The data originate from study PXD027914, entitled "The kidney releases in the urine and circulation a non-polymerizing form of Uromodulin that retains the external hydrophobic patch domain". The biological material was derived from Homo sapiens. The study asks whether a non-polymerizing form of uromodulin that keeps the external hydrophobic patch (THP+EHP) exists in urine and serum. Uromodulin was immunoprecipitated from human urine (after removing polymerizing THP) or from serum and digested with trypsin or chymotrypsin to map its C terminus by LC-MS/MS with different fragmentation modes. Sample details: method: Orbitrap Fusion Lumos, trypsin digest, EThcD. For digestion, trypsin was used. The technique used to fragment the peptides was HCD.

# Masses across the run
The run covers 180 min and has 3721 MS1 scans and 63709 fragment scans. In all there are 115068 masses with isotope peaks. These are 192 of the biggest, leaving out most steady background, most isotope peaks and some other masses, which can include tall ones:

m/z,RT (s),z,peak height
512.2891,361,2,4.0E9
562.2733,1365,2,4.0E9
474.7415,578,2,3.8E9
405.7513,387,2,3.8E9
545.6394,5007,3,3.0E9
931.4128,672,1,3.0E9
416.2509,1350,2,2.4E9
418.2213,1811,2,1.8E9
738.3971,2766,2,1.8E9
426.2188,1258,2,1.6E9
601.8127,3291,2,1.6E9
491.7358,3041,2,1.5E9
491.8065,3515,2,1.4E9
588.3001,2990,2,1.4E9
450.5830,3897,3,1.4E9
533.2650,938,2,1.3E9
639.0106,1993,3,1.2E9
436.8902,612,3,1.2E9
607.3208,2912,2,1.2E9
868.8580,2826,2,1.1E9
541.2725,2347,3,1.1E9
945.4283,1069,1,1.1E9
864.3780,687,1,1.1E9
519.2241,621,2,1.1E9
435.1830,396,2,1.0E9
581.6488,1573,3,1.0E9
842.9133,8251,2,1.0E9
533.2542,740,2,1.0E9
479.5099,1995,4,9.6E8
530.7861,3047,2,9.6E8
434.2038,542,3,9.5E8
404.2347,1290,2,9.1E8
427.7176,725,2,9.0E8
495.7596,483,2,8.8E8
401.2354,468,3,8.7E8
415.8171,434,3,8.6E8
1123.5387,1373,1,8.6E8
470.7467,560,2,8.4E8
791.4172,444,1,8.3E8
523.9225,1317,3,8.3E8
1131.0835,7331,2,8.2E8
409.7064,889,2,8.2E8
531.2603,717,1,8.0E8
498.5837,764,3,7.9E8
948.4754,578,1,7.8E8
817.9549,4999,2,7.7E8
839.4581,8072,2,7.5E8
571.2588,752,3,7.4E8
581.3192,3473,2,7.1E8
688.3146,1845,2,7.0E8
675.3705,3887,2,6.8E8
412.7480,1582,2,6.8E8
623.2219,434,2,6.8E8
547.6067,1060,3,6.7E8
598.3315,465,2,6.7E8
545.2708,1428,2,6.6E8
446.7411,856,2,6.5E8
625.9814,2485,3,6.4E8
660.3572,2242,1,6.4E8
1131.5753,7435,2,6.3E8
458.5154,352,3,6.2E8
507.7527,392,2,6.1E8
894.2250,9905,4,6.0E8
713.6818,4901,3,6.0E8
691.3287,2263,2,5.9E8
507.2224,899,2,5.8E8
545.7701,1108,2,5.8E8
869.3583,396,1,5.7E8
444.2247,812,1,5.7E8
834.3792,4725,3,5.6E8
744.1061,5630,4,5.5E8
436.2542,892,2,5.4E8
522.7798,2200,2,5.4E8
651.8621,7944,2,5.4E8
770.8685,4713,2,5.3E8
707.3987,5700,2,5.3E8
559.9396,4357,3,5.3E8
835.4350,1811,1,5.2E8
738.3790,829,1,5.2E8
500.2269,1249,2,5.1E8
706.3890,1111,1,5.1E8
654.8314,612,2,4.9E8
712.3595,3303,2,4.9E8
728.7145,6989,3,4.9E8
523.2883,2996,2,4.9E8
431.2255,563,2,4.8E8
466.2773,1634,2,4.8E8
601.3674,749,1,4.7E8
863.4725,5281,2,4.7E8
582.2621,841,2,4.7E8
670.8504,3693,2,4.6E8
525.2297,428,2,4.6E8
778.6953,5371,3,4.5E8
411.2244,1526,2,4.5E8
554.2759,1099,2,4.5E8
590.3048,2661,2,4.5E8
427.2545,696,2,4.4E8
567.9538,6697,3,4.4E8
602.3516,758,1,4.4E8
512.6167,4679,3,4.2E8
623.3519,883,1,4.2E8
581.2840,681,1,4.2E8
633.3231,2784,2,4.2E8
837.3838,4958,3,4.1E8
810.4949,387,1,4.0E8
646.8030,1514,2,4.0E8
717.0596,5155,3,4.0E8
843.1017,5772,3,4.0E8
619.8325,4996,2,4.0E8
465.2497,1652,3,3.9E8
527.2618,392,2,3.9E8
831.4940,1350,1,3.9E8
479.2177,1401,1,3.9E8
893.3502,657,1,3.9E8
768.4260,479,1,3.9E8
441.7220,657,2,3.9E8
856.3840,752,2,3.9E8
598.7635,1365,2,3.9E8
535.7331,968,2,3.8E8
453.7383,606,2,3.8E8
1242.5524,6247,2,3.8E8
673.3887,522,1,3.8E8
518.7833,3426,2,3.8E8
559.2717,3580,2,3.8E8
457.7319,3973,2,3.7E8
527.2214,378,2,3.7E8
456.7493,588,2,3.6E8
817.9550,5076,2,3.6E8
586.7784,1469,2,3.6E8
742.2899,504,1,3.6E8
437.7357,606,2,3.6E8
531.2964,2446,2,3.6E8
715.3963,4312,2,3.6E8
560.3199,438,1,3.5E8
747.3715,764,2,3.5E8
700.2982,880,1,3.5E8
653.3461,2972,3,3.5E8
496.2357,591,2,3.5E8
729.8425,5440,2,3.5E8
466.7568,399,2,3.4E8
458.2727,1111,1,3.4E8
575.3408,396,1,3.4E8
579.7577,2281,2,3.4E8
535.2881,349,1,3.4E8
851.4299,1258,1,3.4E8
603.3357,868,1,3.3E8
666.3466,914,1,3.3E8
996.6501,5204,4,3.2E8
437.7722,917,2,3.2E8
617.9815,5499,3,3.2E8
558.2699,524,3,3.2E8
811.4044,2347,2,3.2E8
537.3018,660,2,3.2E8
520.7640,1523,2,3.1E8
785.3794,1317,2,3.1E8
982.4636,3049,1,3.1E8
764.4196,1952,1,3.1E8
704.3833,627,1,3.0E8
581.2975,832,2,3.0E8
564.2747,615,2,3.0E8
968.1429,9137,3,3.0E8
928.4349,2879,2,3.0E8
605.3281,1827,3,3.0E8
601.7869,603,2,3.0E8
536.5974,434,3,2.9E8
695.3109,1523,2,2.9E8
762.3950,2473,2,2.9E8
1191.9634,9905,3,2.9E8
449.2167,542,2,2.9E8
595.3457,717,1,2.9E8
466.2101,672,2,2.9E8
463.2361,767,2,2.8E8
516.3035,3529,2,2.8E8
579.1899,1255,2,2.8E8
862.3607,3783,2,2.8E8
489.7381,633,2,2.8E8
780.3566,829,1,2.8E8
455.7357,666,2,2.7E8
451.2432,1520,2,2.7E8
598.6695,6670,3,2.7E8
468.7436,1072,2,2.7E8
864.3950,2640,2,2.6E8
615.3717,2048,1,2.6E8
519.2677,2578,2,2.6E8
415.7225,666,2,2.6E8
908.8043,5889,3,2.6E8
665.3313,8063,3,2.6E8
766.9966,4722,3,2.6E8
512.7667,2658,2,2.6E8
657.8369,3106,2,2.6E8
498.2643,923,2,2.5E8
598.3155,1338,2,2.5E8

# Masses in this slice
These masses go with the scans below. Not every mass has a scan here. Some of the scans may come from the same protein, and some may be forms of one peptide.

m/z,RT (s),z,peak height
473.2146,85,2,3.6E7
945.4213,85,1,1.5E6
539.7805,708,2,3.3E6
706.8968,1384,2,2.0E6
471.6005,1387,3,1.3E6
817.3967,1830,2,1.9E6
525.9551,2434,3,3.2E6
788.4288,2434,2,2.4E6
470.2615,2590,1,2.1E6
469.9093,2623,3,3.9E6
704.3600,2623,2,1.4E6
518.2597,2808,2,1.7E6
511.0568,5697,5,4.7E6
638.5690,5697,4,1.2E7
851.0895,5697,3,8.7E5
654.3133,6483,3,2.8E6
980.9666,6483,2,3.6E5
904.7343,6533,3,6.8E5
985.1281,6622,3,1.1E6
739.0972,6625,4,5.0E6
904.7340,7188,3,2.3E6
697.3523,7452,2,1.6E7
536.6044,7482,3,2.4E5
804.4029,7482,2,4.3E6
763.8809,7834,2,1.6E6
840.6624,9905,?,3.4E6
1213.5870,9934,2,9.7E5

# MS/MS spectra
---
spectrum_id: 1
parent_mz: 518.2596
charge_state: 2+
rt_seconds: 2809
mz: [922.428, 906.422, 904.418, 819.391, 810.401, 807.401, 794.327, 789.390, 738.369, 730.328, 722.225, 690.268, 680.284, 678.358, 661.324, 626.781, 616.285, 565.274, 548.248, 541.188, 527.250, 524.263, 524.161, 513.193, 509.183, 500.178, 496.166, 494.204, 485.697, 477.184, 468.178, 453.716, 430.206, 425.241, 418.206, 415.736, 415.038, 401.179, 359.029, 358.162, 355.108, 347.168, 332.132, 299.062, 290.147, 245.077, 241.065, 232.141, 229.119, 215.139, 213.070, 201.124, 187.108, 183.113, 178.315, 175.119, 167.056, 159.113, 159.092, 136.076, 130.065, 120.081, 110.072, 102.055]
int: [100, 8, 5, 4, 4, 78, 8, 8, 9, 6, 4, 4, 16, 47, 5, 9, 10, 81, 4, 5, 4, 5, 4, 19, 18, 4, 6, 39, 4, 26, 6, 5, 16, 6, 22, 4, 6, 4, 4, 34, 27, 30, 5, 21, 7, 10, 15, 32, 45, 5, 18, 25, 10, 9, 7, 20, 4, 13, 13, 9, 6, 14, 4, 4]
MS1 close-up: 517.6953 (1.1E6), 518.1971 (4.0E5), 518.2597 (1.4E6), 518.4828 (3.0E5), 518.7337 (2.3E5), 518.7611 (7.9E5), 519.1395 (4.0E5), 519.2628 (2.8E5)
Candidate peptides:
#1 IDELFQDR, 0.99
Matched peaks:
102.055,immonium E
120.081,immonium F
175.119,y1
201.124,a2
229.119,b2
245.077,internal-DE
290.147,y2
358.162,b3
401.179,y3-NH3
418.206,y3
548.248,y4-NH3
565.274,y4
678.358,y5
789.390,y6-H2O
807.401,y6
904.418,y7-H2O
922.428,y7

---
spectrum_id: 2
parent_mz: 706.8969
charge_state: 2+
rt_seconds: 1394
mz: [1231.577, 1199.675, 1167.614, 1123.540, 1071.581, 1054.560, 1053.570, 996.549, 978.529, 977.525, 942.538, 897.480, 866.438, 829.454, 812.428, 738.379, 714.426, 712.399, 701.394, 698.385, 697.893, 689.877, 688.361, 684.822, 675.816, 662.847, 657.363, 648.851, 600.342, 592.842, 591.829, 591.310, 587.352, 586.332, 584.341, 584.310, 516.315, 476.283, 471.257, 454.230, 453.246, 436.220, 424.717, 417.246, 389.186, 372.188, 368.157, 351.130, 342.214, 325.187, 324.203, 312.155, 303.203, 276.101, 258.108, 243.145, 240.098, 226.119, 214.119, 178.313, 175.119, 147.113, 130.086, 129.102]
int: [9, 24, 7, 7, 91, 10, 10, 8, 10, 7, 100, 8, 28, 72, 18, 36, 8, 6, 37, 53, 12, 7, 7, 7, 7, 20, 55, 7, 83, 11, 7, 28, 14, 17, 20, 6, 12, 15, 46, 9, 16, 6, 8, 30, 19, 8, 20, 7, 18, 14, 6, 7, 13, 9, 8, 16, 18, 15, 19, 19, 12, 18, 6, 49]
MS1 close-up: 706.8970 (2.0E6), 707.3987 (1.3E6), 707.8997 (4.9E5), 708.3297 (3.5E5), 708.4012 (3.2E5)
Candidate peptides:
#1 VNKEIQNAVNGVK, 0.99
Matched peaks:
129.102,y1-H2O
130.086,y1-NH3
147.113,y1
214.119,b2
243.145,internal-NK
303.203,y3
324.203,b3-H2O
325.187,b3-NH3
342.214,b3
372.188,internal-NKE
417.246,y4
453.246,b4-H2O
454.230,b4-NH3
471.257,b4
516.315,y5
584.310,b11++
584.341,b5
587.352,y6
591.829,y11-NH3++
600.342,y11++
648.851,y12-NH3++
657.363,y12++
697.893,precursor-H2O++
698.385,precursor-NH3++
701.394,y7
712.399,b6
812.428,y8-NH3
829.454,y8
897.480,b8
942.538,y9
978.529,b9-H2O
996.549,b9
1053.570,y10-H2O
1054.560,y10-NH3
1071.581,y10
1167.614,b11
1199.675,y11

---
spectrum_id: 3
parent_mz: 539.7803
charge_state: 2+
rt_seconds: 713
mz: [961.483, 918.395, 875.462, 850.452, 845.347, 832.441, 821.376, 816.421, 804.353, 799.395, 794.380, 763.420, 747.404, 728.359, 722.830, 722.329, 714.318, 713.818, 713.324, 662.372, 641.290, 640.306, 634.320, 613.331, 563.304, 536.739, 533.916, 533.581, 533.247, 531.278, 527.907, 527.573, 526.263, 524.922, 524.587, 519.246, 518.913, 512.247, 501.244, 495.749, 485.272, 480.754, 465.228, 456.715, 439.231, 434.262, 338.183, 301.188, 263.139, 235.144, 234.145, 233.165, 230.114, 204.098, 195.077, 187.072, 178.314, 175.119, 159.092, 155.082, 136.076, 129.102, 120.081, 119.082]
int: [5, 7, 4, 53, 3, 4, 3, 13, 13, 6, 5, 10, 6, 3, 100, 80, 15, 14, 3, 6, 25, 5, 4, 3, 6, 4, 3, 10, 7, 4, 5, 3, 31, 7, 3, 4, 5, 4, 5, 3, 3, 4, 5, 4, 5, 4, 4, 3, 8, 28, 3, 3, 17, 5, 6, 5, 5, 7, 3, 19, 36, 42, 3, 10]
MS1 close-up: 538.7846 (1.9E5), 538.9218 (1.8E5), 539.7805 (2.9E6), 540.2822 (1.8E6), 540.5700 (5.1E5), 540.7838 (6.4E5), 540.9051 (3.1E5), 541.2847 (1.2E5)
Candidate peptides:
#1 YVNKEIQNA, 0.55
Matched peaks:
136.076,immonium Y
187.072,y2-NH3
204.098,y2
235.144,a2
263.139,b2
634.320,b5
747.404,b6
799.395,y7-NH3
816.421,y7
875.462,b7

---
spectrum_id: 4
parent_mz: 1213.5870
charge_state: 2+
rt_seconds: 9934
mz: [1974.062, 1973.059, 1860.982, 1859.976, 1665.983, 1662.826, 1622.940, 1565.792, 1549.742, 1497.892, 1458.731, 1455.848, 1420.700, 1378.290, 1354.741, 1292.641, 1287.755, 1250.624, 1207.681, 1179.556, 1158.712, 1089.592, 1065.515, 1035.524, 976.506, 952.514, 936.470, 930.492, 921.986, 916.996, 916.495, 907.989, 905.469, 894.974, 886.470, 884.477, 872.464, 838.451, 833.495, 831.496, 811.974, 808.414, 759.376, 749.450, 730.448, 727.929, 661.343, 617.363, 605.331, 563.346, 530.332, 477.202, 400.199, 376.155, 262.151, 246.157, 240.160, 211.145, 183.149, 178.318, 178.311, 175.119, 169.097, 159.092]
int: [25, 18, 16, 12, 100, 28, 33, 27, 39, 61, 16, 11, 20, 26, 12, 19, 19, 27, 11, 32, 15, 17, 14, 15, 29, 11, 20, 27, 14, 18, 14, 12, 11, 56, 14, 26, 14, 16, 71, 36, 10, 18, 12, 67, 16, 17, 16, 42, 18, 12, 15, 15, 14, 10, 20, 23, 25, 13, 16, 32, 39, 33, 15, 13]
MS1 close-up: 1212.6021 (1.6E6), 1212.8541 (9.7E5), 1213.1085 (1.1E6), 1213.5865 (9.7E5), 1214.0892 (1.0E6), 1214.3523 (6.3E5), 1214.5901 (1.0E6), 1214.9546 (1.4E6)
Candidate peptides:
#1 M[+15.9949]LN[+0.9840]TSSLLEQLNEQFNWVSR, 0.98
Matched peaks:
159.092,immonium W
175.119,y1
262.151,y2
376.155,b3
477.202,b4
661.343,y5
808.414,y6
936.470,y7
1065.515,y8
1179.556,y9
1292.641,y10
1420.700,y11
1549.742,y12
1662.826,y13

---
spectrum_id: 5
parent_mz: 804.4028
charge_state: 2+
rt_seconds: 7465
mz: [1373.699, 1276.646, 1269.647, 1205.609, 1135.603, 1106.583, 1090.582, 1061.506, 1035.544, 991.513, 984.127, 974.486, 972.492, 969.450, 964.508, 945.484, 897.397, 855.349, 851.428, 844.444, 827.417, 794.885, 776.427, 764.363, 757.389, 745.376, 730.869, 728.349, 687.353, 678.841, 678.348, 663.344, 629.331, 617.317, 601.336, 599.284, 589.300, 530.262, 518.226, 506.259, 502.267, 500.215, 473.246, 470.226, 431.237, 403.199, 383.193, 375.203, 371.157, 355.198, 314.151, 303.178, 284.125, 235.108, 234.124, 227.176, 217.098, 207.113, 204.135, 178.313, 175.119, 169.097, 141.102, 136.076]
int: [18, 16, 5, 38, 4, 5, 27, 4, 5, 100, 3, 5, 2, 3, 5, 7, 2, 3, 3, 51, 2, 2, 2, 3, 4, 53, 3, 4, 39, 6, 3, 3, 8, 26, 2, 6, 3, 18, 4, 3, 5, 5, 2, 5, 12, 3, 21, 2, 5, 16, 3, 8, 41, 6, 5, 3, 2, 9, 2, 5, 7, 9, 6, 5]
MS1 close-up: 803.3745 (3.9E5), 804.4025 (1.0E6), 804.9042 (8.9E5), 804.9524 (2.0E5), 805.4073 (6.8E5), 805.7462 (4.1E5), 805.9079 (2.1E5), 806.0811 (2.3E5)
Candidate peptides:
#1 FSPADVFVQWQQR, 0.99
Matched peaks:
141.102,internal-PA-CO
169.097,internal-PA
175.119,y1
207.113,a2
217.098,b2-H2O
235.108,b2
284.125,internal-PAD
303.178,y2
314.151,b3-H2O
371.157,internal-SPAD
375.203,a4
383.193,internal-PADV
403.199,b4
431.237,y3
500.215,b5-H2O
518.226,b5
530.262,internal-PADVF
599.284,b6-H2O
617.317,y4
629.331,internal-PADVFV
678.348,y11-H2O++
678.841,y11-NH3++
687.353,y11++
728.349,y5-NH3
730.869,y12++
745.376,y5
764.363,b7
827.417,y6-NH3
844.444,y6
974.486,y7-NH3
991.513,y7
1090.582,y8
1205.609,y9
1276.646,y10
1373.699,y11

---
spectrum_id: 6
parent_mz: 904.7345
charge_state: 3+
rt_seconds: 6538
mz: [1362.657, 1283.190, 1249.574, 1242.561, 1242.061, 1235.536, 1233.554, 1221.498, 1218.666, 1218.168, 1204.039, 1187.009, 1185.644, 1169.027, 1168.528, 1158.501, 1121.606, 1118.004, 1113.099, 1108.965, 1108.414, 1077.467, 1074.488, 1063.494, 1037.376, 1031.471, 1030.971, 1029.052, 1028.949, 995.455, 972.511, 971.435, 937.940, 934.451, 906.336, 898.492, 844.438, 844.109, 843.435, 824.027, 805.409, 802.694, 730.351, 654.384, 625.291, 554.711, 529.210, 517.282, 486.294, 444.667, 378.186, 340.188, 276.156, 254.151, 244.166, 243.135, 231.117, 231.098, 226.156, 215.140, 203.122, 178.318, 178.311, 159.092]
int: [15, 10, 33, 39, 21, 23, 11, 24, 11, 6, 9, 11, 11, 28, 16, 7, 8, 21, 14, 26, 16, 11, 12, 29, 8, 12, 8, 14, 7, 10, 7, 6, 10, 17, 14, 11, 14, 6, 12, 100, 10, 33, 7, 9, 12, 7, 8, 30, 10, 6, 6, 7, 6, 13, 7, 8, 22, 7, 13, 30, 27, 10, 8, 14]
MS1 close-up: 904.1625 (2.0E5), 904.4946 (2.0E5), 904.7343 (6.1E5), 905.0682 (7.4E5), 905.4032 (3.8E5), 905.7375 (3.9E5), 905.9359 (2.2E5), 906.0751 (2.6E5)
Candidate peptides:
#1 ELPGVC[+57.0215]N[+0.9840]ETM[+15.9949]MALWEEC[+57.0215]KPC[+57.0215]LK, 0.50
#2 ELPGVC[+57.0215]N[+0.9840]ETMM[+15.9949]ALWEEC[+57.0215]KPC[+57.0215]LK, 0.45
Too few site-determining ions to place the modification firmly.
Matched peaks, taking the likeliest candidate:
159.092,immonium W
215.140,a2
243.135,b2
254.151,internal-PGV
340.188,b3
517.282,y4
529.210,internal-PGVC[+57.0215]N[+0.9840]
625.291,y9++
805.409,y6
824.027,y20+++
934.451,y7
971.435,y15++
1028.949,y16++
1063.494,y8
1108.965,y17++
1158.501,y18++
1187.009,y19++
1235.536,y20++
1249.574,y9
1362.657,y10

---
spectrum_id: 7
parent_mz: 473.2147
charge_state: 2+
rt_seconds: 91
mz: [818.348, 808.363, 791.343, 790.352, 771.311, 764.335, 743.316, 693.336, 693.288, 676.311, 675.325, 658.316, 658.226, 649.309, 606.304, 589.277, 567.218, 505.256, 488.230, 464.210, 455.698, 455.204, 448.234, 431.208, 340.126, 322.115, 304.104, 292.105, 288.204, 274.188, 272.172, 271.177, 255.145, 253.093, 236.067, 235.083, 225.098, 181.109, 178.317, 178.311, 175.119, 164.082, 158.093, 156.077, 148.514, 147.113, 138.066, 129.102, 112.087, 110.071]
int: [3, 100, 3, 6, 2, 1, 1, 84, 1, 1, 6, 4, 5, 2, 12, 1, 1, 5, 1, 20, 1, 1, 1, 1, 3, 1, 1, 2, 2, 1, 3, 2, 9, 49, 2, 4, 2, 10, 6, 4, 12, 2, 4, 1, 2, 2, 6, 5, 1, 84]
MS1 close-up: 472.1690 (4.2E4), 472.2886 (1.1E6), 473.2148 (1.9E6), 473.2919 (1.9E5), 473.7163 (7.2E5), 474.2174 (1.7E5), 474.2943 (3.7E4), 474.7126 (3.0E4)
Candidate peptides:
#1 HN[+0.9840]STGC[+57.0215]LR, 0.99
Matched peaks:
110.071,immonium H
112.087,immonium R-NH3
158.093,y1-NH3
175.119,y1
225.098,a2
235.083,b2-H2O
236.067,b2-NH3
253.093,b2
271.177,y2-NH3
288.204,y2
322.115,b3-H2O
340.126,b3
431.208,y3-NH3
448.234,y3
464.210,precursor-H2O++
488.230,y4-NH3
505.256,y4
589.277,y5-NH3
606.304,y5
658.226,b6
675.325,y6-H2O
676.311,y6-NH3
693.336,y6
743.316,a7
771.311,b7
790.352,y7-H2O
791.343,y7-NH3
808.363,y7

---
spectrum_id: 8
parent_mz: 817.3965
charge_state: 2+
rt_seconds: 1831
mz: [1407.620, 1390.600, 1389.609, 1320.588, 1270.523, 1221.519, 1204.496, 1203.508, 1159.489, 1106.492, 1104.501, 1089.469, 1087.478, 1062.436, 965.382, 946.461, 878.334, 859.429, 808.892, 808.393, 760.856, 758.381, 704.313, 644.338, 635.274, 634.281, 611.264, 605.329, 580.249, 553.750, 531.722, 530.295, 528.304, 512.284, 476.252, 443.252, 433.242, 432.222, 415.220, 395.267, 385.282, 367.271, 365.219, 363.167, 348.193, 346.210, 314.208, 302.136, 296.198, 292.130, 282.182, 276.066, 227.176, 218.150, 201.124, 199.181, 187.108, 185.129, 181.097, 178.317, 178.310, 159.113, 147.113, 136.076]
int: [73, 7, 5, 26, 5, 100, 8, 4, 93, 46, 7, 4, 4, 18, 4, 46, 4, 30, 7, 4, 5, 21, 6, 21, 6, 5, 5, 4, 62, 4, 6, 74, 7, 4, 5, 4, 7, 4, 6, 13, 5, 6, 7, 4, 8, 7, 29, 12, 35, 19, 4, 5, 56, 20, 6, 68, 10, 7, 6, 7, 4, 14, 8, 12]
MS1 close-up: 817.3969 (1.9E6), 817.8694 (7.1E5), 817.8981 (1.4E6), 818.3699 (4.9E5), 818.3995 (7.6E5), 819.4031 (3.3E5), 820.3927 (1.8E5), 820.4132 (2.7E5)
Candidate peptides:
#1 ILSVDC[+57.0215]STNNPSQAK, 0.99
Matched peaks:
147.113,y1
159.113,internal-SV-CO
187.108,internal-SV
199.181,a2
201.124,y2-NH3
218.150,y2
227.176,b2
276.066,internal-DC[+57.0215]
296.198,b3-H2O
302.136,internal-SVD
314.208,b3
346.210,y3
395.267,b4-H2O
415.220,internal-LSVD
433.242,y4
512.284,y5-H2O
528.304,b5
530.295,y5
553.750,y10++
611.264,y11++
644.338,y6
704.313,y13++
758.381,y7
760.856,y14++
808.393,precursor-H2O++
808.892,precursor-NH3++
859.429,y8
946.461,y9
1087.478,b10-NH3
1089.469,y10-NH3
1104.501,b10
1106.492,y10
1203.508,y11-H2O
1204.496,y11-NH3
1221.519,y11
1320.588,y12
1389.609,y13-H2O
1390.600,y13-NH3
1407.620,y13

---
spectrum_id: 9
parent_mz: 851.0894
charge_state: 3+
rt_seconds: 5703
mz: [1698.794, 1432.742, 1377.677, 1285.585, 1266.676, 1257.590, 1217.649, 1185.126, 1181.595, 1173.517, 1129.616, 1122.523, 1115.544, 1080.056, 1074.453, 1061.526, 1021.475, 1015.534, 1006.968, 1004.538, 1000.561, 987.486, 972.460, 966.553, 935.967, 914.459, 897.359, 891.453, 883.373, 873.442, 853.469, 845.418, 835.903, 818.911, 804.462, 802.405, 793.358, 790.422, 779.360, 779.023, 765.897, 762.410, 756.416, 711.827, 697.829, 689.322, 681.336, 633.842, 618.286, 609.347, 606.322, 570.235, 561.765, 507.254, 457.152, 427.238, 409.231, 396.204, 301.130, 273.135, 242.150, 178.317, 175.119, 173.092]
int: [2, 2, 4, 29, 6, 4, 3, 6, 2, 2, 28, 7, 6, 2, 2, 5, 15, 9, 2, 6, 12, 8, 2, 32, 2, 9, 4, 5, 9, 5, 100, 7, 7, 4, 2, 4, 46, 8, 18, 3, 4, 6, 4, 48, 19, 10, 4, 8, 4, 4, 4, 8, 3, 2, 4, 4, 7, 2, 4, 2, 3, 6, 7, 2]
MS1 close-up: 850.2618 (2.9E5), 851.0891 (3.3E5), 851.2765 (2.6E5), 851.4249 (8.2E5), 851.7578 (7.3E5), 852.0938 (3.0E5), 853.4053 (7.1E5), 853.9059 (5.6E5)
Candidate peptides:
#1 FFTREPQDTYHYLPFSLPHR, 0.99
Matched peaks:
175.119,y1
273.135,internal-YH-CO
301.130,internal-YH
409.231,y3
427.238,y7++
561.765,b9++
609.347,y5
633.842,y10++
681.336,b5
711.827,b11++
756.416,y6
765.897,y12++
793.358,b12++
845.418,precursor-NH3+++
853.469,y7
935.967,y15++
966.553,y8
1006.968,b16-NH3++
1021.475,b8
1122.523,b9
1129.616,y9
1257.590,a10
1266.676,y10
1285.585,b10
1698.794,b13

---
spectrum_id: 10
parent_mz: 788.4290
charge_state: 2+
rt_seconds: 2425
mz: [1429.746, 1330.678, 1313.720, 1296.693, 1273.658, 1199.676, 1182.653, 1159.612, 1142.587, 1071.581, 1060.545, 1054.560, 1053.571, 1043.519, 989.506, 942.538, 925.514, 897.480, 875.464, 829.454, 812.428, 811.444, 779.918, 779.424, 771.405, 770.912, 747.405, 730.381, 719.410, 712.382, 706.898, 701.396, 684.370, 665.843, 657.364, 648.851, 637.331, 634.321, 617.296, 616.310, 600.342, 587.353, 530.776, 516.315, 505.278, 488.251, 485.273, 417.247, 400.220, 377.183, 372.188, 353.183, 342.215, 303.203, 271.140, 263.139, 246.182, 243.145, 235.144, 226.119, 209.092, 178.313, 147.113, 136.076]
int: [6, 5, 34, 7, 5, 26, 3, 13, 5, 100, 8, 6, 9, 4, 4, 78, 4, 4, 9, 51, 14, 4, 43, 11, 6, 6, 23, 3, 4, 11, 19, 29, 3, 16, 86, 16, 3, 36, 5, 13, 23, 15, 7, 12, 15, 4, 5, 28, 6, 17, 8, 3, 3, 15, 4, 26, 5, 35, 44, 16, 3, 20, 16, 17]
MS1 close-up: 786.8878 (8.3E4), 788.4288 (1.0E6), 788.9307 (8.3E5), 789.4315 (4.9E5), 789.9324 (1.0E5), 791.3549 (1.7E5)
Relative to scan 2, this peptide measures about 163.06 Da heavier. Recurring here: that scan's y6, y7, y8, y9, y10, y11, y11++ and y12++. Moved by the same mass: that scan's b2 to 377.183 (b3 here), b3 to 505.278 (b4 here), b4 to 634.321 (b5 here), b5 to 747.405 (b6 here), b6 to 875.464 (b7 here).
Candidate peptides:
#1 YVNKEIQNAVNGVK, 0.99
Matched peaks:
136.076,immonium Y
147.113,y1
235.144,a2
243.145,internal-NK
246.182,y2
263.139,b2
271.140,internal-VNG
303.203,y3
342.215,internal-VNK
372.188,internal-NKE
377.183,b3
400.220,y4-NH3
417.247,y4
485.273,internal-NKEI
488.251,b4-NH3
505.278,b4
516.315,y5
530.776,b9++
587.353,y6
600.342,y11++
616.310,b5-H2O
617.296,b5-NH3
634.321,b5
637.331,b11++
648.851,y12-NH3++
657.364,y12++
665.843,b12++
684.370,y7-NH3
701.396,y7
706.898,y13++
719.410,a6
730.381,b6-NH3
747.405,b6
779.424,precursor-H2O++
779.918,precursor-NH3++
812.428,y8-NH3
829.454,y8
875.464,b7
925.514,y9-NH3
942.538,y9
989.506,b8
1043.519,b9-NH3
1053.571,y10-H2O
1054.560,y10-NH3
1060.545,b9
1071.581,y10
1142.587,b10-NH3
1159.612,b10
1182.653,y11-NH3
1199.676,y11
1273.658,b11
1296.693,y12-NH3
1313.720,y12
1330.678,b12
1429.746,b13

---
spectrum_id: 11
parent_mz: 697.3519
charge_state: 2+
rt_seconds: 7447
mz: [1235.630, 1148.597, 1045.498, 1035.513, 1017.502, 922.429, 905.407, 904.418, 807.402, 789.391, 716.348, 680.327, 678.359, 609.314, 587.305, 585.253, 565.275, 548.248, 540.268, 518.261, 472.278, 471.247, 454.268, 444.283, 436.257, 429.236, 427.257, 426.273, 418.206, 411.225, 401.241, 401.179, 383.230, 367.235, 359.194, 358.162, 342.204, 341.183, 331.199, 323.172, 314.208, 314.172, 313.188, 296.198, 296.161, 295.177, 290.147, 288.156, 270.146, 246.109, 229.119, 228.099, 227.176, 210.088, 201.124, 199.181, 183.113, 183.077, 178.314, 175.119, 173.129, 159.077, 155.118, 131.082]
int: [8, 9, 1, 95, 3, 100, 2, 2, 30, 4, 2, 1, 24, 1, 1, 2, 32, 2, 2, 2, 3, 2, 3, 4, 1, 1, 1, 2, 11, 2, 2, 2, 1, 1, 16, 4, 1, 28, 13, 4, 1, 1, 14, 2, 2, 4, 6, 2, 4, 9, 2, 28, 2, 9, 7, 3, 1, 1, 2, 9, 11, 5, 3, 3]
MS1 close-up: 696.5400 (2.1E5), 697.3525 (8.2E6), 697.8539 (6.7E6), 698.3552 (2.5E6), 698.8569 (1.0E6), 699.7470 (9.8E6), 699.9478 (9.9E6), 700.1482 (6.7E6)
Against scan 1, this peptide measures about 358.18 Da heavier. The peaks in common include that scan's y1, y2, y3, y4, y5, y6 and y7. Shifted by that mass: scan 1's b2 to 587.305 (b6 here), b3 to 716.348 (b7 here).
Candidate peptides:
#1 ASSIIDELFQDR, 0.99
Matched peaks:
131.082,a2
159.077,b2
173.129,internal-SI-CO
175.119,y1
183.113,internal-SI-H2O
199.181,internal-II-CO
201.124,internal-SI
227.176,internal-II
228.099,b3-H2O
229.119,internal-ID
246.109,b3
270.146,internal-SSI-H2O
288.156,internal-SSI
290.147,y2
296.198,internal-SII-H2O
314.208,internal-SII
331.199,a4
341.183,b4-H2O
342.204,internal-IID
358.162,internal-IDE
359.194,b4
401.179,y3-NH3
401.241,internal-SSII
418.206,y3
429.236,internal-SIID
444.283,a5
454.268,b5-H2O
471.247,internal-IIDE
472.278,b5
518.261,y8++
548.248,y4-NH3
565.275,y4
587.305,b6
609.314,y10-H2O++
678.359,y5
716.348,b7
789.391,y6-H2O
807.402,y6
904.418,y7-H2O
905.407,y7-NH3
922.429,y7
1017.502,y8-H2O
1035.513,y8
1148.597,y9
1235.630,y10

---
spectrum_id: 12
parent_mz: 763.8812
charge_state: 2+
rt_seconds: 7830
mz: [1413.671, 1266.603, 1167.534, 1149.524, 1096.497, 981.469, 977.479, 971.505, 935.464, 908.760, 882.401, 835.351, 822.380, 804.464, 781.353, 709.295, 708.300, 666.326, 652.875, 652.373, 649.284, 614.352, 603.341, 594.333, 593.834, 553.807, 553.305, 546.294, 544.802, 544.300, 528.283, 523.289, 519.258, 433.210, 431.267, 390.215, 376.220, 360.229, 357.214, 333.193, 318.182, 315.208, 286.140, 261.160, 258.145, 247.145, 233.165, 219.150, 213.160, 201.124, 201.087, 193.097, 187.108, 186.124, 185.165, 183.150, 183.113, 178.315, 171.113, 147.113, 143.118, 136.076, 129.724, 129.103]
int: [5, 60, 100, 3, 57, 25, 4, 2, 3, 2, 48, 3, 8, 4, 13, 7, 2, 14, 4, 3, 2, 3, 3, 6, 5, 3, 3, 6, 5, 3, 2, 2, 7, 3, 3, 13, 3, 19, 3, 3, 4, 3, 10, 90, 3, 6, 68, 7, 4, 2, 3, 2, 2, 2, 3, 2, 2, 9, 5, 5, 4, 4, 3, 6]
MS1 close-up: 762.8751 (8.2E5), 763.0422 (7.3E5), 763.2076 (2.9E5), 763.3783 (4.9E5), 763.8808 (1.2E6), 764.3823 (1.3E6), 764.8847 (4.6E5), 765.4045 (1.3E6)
Candidate peptides:
#1 LFVADVTDFEGWK, 0.99
Matched peaks:
129.103,y1-H2O
143.118,internal-VA-CO
147.113,y1
171.113,internal-VA
183.113,internal-VT-H2O
201.124,internal-VT
219.150,internal-FV-CO
233.165,a2
247.145,internal-FV
261.160,b2
286.140,internal-VAD
318.182,internal-FVA
333.193,y2
360.229,b3
390.215,y3
431.267,b4
433.210,internal-FVAD
519.258,y4
528.283,b5-H2O
546.294,b5
666.326,y5
781.353,y6
882.401,y7
981.469,y8
1096.497,y9
1149.524,y10-H2O
1167.534,y10
1266.603,y11
1413.671,y12

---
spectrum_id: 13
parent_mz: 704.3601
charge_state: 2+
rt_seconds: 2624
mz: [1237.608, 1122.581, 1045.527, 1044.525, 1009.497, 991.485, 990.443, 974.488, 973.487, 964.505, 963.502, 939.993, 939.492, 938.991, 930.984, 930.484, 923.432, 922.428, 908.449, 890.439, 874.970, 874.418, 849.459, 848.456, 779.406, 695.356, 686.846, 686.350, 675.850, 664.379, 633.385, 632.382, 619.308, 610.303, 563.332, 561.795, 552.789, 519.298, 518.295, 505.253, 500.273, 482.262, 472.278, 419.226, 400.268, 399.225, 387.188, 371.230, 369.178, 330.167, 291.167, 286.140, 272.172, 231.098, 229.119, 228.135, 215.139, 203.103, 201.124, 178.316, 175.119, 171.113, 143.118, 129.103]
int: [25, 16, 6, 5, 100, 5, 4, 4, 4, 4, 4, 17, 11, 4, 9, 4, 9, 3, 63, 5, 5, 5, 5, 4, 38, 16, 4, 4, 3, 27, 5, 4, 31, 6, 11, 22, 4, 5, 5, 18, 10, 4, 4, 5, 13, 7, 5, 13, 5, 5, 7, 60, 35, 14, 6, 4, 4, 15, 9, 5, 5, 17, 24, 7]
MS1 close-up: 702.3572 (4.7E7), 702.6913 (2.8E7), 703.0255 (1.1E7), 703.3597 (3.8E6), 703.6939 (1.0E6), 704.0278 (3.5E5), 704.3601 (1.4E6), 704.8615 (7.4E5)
Candidate peptides:
#1 GLN[+0.9840]LTEDTYKPR, 0.99
Matched peaks:
143.118,a2
171.113,b2
175.119,y1
201.124,internal-LN[+0.9840]-CO
203.103,internal-TE-CO
215.139,internal-LT
229.119,internal-LN[+0.9840]
231.098,internal-TE
272.172,y2
286.140,b3
330.167,internal-N[+0.9840]LT
371.230,a4
399.225,b4
400.268,y3
472.278,a5
482.262,b5-H2O
500.273,b5
505.253,y8++
552.789,y9-H2O++
561.795,y9++
563.332,y4
610.303,y10-H2O++
619.308,y10++
664.379,y5
675.850,y11++
695.356,precursor-H2O++
779.406,y6
890.439,y7-H2O
908.449,y7
990.443,b9-H2O
991.485,y8-H2O
1009.497,y8
1122.581,y9
1237.608,y10

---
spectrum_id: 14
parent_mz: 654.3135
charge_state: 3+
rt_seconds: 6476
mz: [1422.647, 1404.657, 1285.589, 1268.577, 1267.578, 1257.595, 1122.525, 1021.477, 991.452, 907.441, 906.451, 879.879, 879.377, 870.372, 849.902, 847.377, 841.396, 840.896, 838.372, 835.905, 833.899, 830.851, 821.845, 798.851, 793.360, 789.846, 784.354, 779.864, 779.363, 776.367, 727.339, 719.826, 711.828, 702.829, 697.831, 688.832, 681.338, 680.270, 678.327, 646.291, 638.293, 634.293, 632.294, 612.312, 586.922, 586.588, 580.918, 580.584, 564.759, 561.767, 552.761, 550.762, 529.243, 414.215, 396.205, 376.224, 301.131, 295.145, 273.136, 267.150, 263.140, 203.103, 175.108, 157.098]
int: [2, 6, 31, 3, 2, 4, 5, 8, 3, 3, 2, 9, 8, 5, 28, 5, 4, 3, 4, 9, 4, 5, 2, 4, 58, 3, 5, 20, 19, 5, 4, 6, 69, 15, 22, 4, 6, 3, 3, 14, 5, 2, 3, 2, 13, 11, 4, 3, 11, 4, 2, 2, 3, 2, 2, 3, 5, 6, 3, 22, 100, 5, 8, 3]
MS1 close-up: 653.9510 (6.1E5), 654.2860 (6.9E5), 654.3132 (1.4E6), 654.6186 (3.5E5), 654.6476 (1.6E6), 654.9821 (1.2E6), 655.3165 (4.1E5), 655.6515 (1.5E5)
Compared with scan 9, the neutral mass is about 590.33 Da lighter. The peaks in common include scan 9's b5, b8, b9, b9++, b10, b11++ and b12++. Moved by the same mass: that scan's y7 to 263.140 (y2 here), y8 to 376.224 (y3 here).
Candidate peptides:
#1 FFTREPQDTYHYLPF, 0.99
Matched peaks:
263.140,y2
267.150,a2
273.136,internal-YH-CO
295.145,b2
301.131,internal-YH
376.224,y3
414.215,internal-HYL
552.761,b9-H2O++
561.767,b9++
632.294,y10-NH3++
634.293,b10-H2O++
681.338,b5
702.829,b11-H2O++
711.828,b11++
784.354,b12-H2O++
793.360,b12++
833.899,y13++
840.896,b13-H2O++
841.396,b13-NH3++
849.902,b13++
906.451,b7
907.441,y14++
1021.477,b8
1122.525,b9
1257.595,a10
1267.578,b10-H2O
1268.577,b10-H2O 13C
1285.589,b10
1422.647,b11

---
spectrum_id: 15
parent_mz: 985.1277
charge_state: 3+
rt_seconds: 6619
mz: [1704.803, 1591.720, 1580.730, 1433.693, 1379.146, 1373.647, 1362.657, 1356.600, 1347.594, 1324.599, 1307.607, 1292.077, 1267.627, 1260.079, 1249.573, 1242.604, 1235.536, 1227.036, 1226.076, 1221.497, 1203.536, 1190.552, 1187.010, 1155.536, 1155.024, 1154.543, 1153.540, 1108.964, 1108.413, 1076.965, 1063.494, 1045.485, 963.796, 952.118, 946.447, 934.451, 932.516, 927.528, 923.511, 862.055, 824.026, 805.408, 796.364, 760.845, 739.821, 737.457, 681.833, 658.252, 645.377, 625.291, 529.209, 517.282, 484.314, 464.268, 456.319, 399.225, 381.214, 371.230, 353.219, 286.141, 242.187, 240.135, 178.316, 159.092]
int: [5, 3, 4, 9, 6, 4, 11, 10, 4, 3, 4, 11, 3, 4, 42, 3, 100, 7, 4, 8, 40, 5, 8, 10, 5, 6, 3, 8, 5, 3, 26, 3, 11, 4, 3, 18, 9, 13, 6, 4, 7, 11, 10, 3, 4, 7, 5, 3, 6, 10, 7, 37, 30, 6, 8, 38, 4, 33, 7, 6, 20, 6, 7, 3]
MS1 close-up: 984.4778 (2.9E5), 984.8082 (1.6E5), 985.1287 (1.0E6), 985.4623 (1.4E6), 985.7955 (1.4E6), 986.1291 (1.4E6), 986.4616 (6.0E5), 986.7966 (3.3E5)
Candidate peptides:
#1 LKELPGVC[+57.0215]N[+0.9840]ETMM[+15.9949]ALWEEC[+57.0215]KPC[+57.0215]LK, 0.95
Matched peaks:
159.092,immonium W
242.187,b2
353.219,b3-H2O
371.230,b3
456.319,a4
484.314,b4
517.282,y4
529.209,internal-PGVC[+57.0215]N[+0.9840]
625.291,y9++
645.377,y5
658.252,internal-PGVC[+57.0215]N[+0.9840]E
681.833,y10++
737.457,b7
760.845,b13++
796.364,b14++
805.408,y6
934.451,y7
963.796,precursor-CH4SO+++
1045.485,y8-H2O
1063.494,y8
1076.965,y17-CH4SO++
1108.964,y17++
1187.010,y19++
1203.536,y20-CH4SO++
1235.536,y20++
1242.604,b11
1249.573,y9
1260.079,y21-CH4SO++
1292.077,y21++
1324.599,y22-CH4SO++
1347.594,b22++
1356.600,y22++
1362.657,y10
1373.647,b12
1433.693,y11
1580.730,y12
1591.720,b14
1704.803,b15

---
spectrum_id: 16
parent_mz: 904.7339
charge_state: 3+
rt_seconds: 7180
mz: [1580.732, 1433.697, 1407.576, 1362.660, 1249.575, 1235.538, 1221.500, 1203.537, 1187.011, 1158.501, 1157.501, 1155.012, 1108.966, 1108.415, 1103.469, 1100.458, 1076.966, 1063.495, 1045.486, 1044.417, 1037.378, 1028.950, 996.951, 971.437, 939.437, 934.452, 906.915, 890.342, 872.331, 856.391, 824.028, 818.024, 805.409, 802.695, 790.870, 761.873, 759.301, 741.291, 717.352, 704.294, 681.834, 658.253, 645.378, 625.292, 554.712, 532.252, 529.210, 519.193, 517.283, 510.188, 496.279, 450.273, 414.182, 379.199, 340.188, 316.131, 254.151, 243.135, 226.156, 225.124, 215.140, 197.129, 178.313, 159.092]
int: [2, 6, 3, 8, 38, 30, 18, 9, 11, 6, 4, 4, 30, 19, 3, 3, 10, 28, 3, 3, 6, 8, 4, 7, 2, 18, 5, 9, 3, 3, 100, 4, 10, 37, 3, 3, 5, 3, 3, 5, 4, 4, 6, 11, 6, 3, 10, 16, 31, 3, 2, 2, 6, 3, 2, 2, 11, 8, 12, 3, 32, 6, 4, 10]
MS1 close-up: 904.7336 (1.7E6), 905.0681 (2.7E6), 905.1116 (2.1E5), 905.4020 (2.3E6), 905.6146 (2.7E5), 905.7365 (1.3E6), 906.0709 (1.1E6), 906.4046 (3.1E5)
Against scan 15, the neutral mass is about 241.18 Da lighter. Recurring here: that scan's y9++, y10, y10++, y11, y12, y17++, y19++ and y20++. Moved by the same mass: scan 15's b4 to 243.135 (b2 here), b7 to 496.279 (b5 here).
Candidate peptides:
#1 ELPGVC[+57.0215]N[+0.9840]ETMM[+15.9949]ALWEEC[+57.0215]KPC[+57.0215]LK, 0.98
Matched peaks:
159.092,immonium W
215.140,a2
225.124,b2-H2O
226.156,internal-KP
243.135,b2
254.151,internal-PGV
316.131,internal-WE
340.188,b3
379.199,b4-H2O
414.182,internal-PGVC[+57.0215]
496.279,b5
517.283,y4
529.210,internal-PGVC[+57.0215]N[+0.9840]
532.252,y8++
625.292,y9++
645.378,y5
658.253,internal-PGVC[+57.0215]N[+0.9840]E
681.834,y10++
717.352,y11++
790.870,y12++
805.409,y6
824.028,y20+++
856.391,y13++
906.915,y14++
934.452,y7
939.437,y15-CH4SO++
971.437,y15++
996.951,y16-CH4SO++
1028.950,y16++
1045.486,y8-H2O
1063.495,y8
1076.966,y17-CH4SO++
1100.458,y17-NH3++
1108.966,y17++
1155.012,y19-CH4SO++
1158.501,y18++
1187.011,y19++
1203.537,y20-CH4SO++
1235.538,y20++
1249.575,y9
1362.660,y10
1433.697,y11
1580.732,y12

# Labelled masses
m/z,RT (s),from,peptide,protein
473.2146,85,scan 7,HN[+0.9840]STGC[+57.0215]LR,CLU
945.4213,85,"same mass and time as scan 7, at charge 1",HN[+0.9840]STGC[+57.0215]LR,CLU
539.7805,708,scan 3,YVNKEIQNA (uncertain),"CLU, if the peptide is right"
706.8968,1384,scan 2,VNKEIQNAVNGVK,CLU
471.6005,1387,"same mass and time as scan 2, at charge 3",VNKEIQNAVNGVK,CLU
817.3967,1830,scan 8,ILSVDC[+57.0215]STNNPSQAK,CLU
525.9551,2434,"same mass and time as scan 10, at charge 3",YVNKEIQNAVNGVK,CLU
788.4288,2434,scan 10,YVNKEIQNAVNGVK,CLU
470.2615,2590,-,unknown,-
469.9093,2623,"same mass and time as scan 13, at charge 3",GLN[+0.9840]LTEDTYKPR,LGALS3BP
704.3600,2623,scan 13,GLN[+0.9840]LTEDTYKPR,LGALS3BP
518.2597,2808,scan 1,IDELFQDR,CLU
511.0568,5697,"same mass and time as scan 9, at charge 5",FFTREPQDTYHYLPFSLPHR,CLU
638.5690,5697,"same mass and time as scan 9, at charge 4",FFTREPQDTYHYLPFSLPHR,CLU
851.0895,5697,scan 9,FFTREPQDTYHYLPFSLPHR,CLU
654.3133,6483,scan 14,FFTREPQDTYHYLPF,CLU
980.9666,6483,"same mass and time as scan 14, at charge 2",FFTREPQDTYHYLPF,CLU
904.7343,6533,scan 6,ELPGVC[+57.0215]N[+0.9840]ETM[+15.9949]MALWEEC[+57.0215]KPC[+57.0215]LK (site uncertain),CLU
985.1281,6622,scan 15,LKELPGVC[+57.0215]N[+0.9840]ETMM[+15.9949]ALWEEC[+57.0215]KPC[+57.0215]LK,CLU
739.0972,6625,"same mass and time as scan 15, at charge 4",LKELPGVC[+57.0215]N[+0.9840]ETMM[+15.9949]ALWEEC[+57.0215]KPC[+57.0215]LK,CLU
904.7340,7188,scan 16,ELPGVC[+57.0215]N[+0.9840]ETMM[+15.9949]ALWEEC[+57.0215]KPC[+57.0215]LK,CLU
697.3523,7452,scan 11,ASSIIDELFQDR,CLU
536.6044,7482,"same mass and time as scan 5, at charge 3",FSPADVFVQWQQR,-
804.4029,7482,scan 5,FSPADVFVQWQQR,-
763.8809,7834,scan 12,LFVADVTDFEGWK,LGALS3BP
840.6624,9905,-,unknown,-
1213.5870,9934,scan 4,M[+15.9949]LN[+0.9840]TSSLLEQLNEQFNWVSR,CLU

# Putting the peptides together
- Scans 1, 2, 4, 6, 7, 8, 9, 10, 11, 14, 15 and 16: 11 peptides of Clusterin (CLU, P10909). These scans cover residues 41-54, 95-118, 183-214, 290-297, 308-322 and 352-371 of its 449 residues. Scan 3 may belong here too.
- Scans 12 and 13: 2 peptides of Galectin-3-binding protein (LGALS3BP, Q08380). These scans cover residues 396-407 and 529-541 of its 585 residues.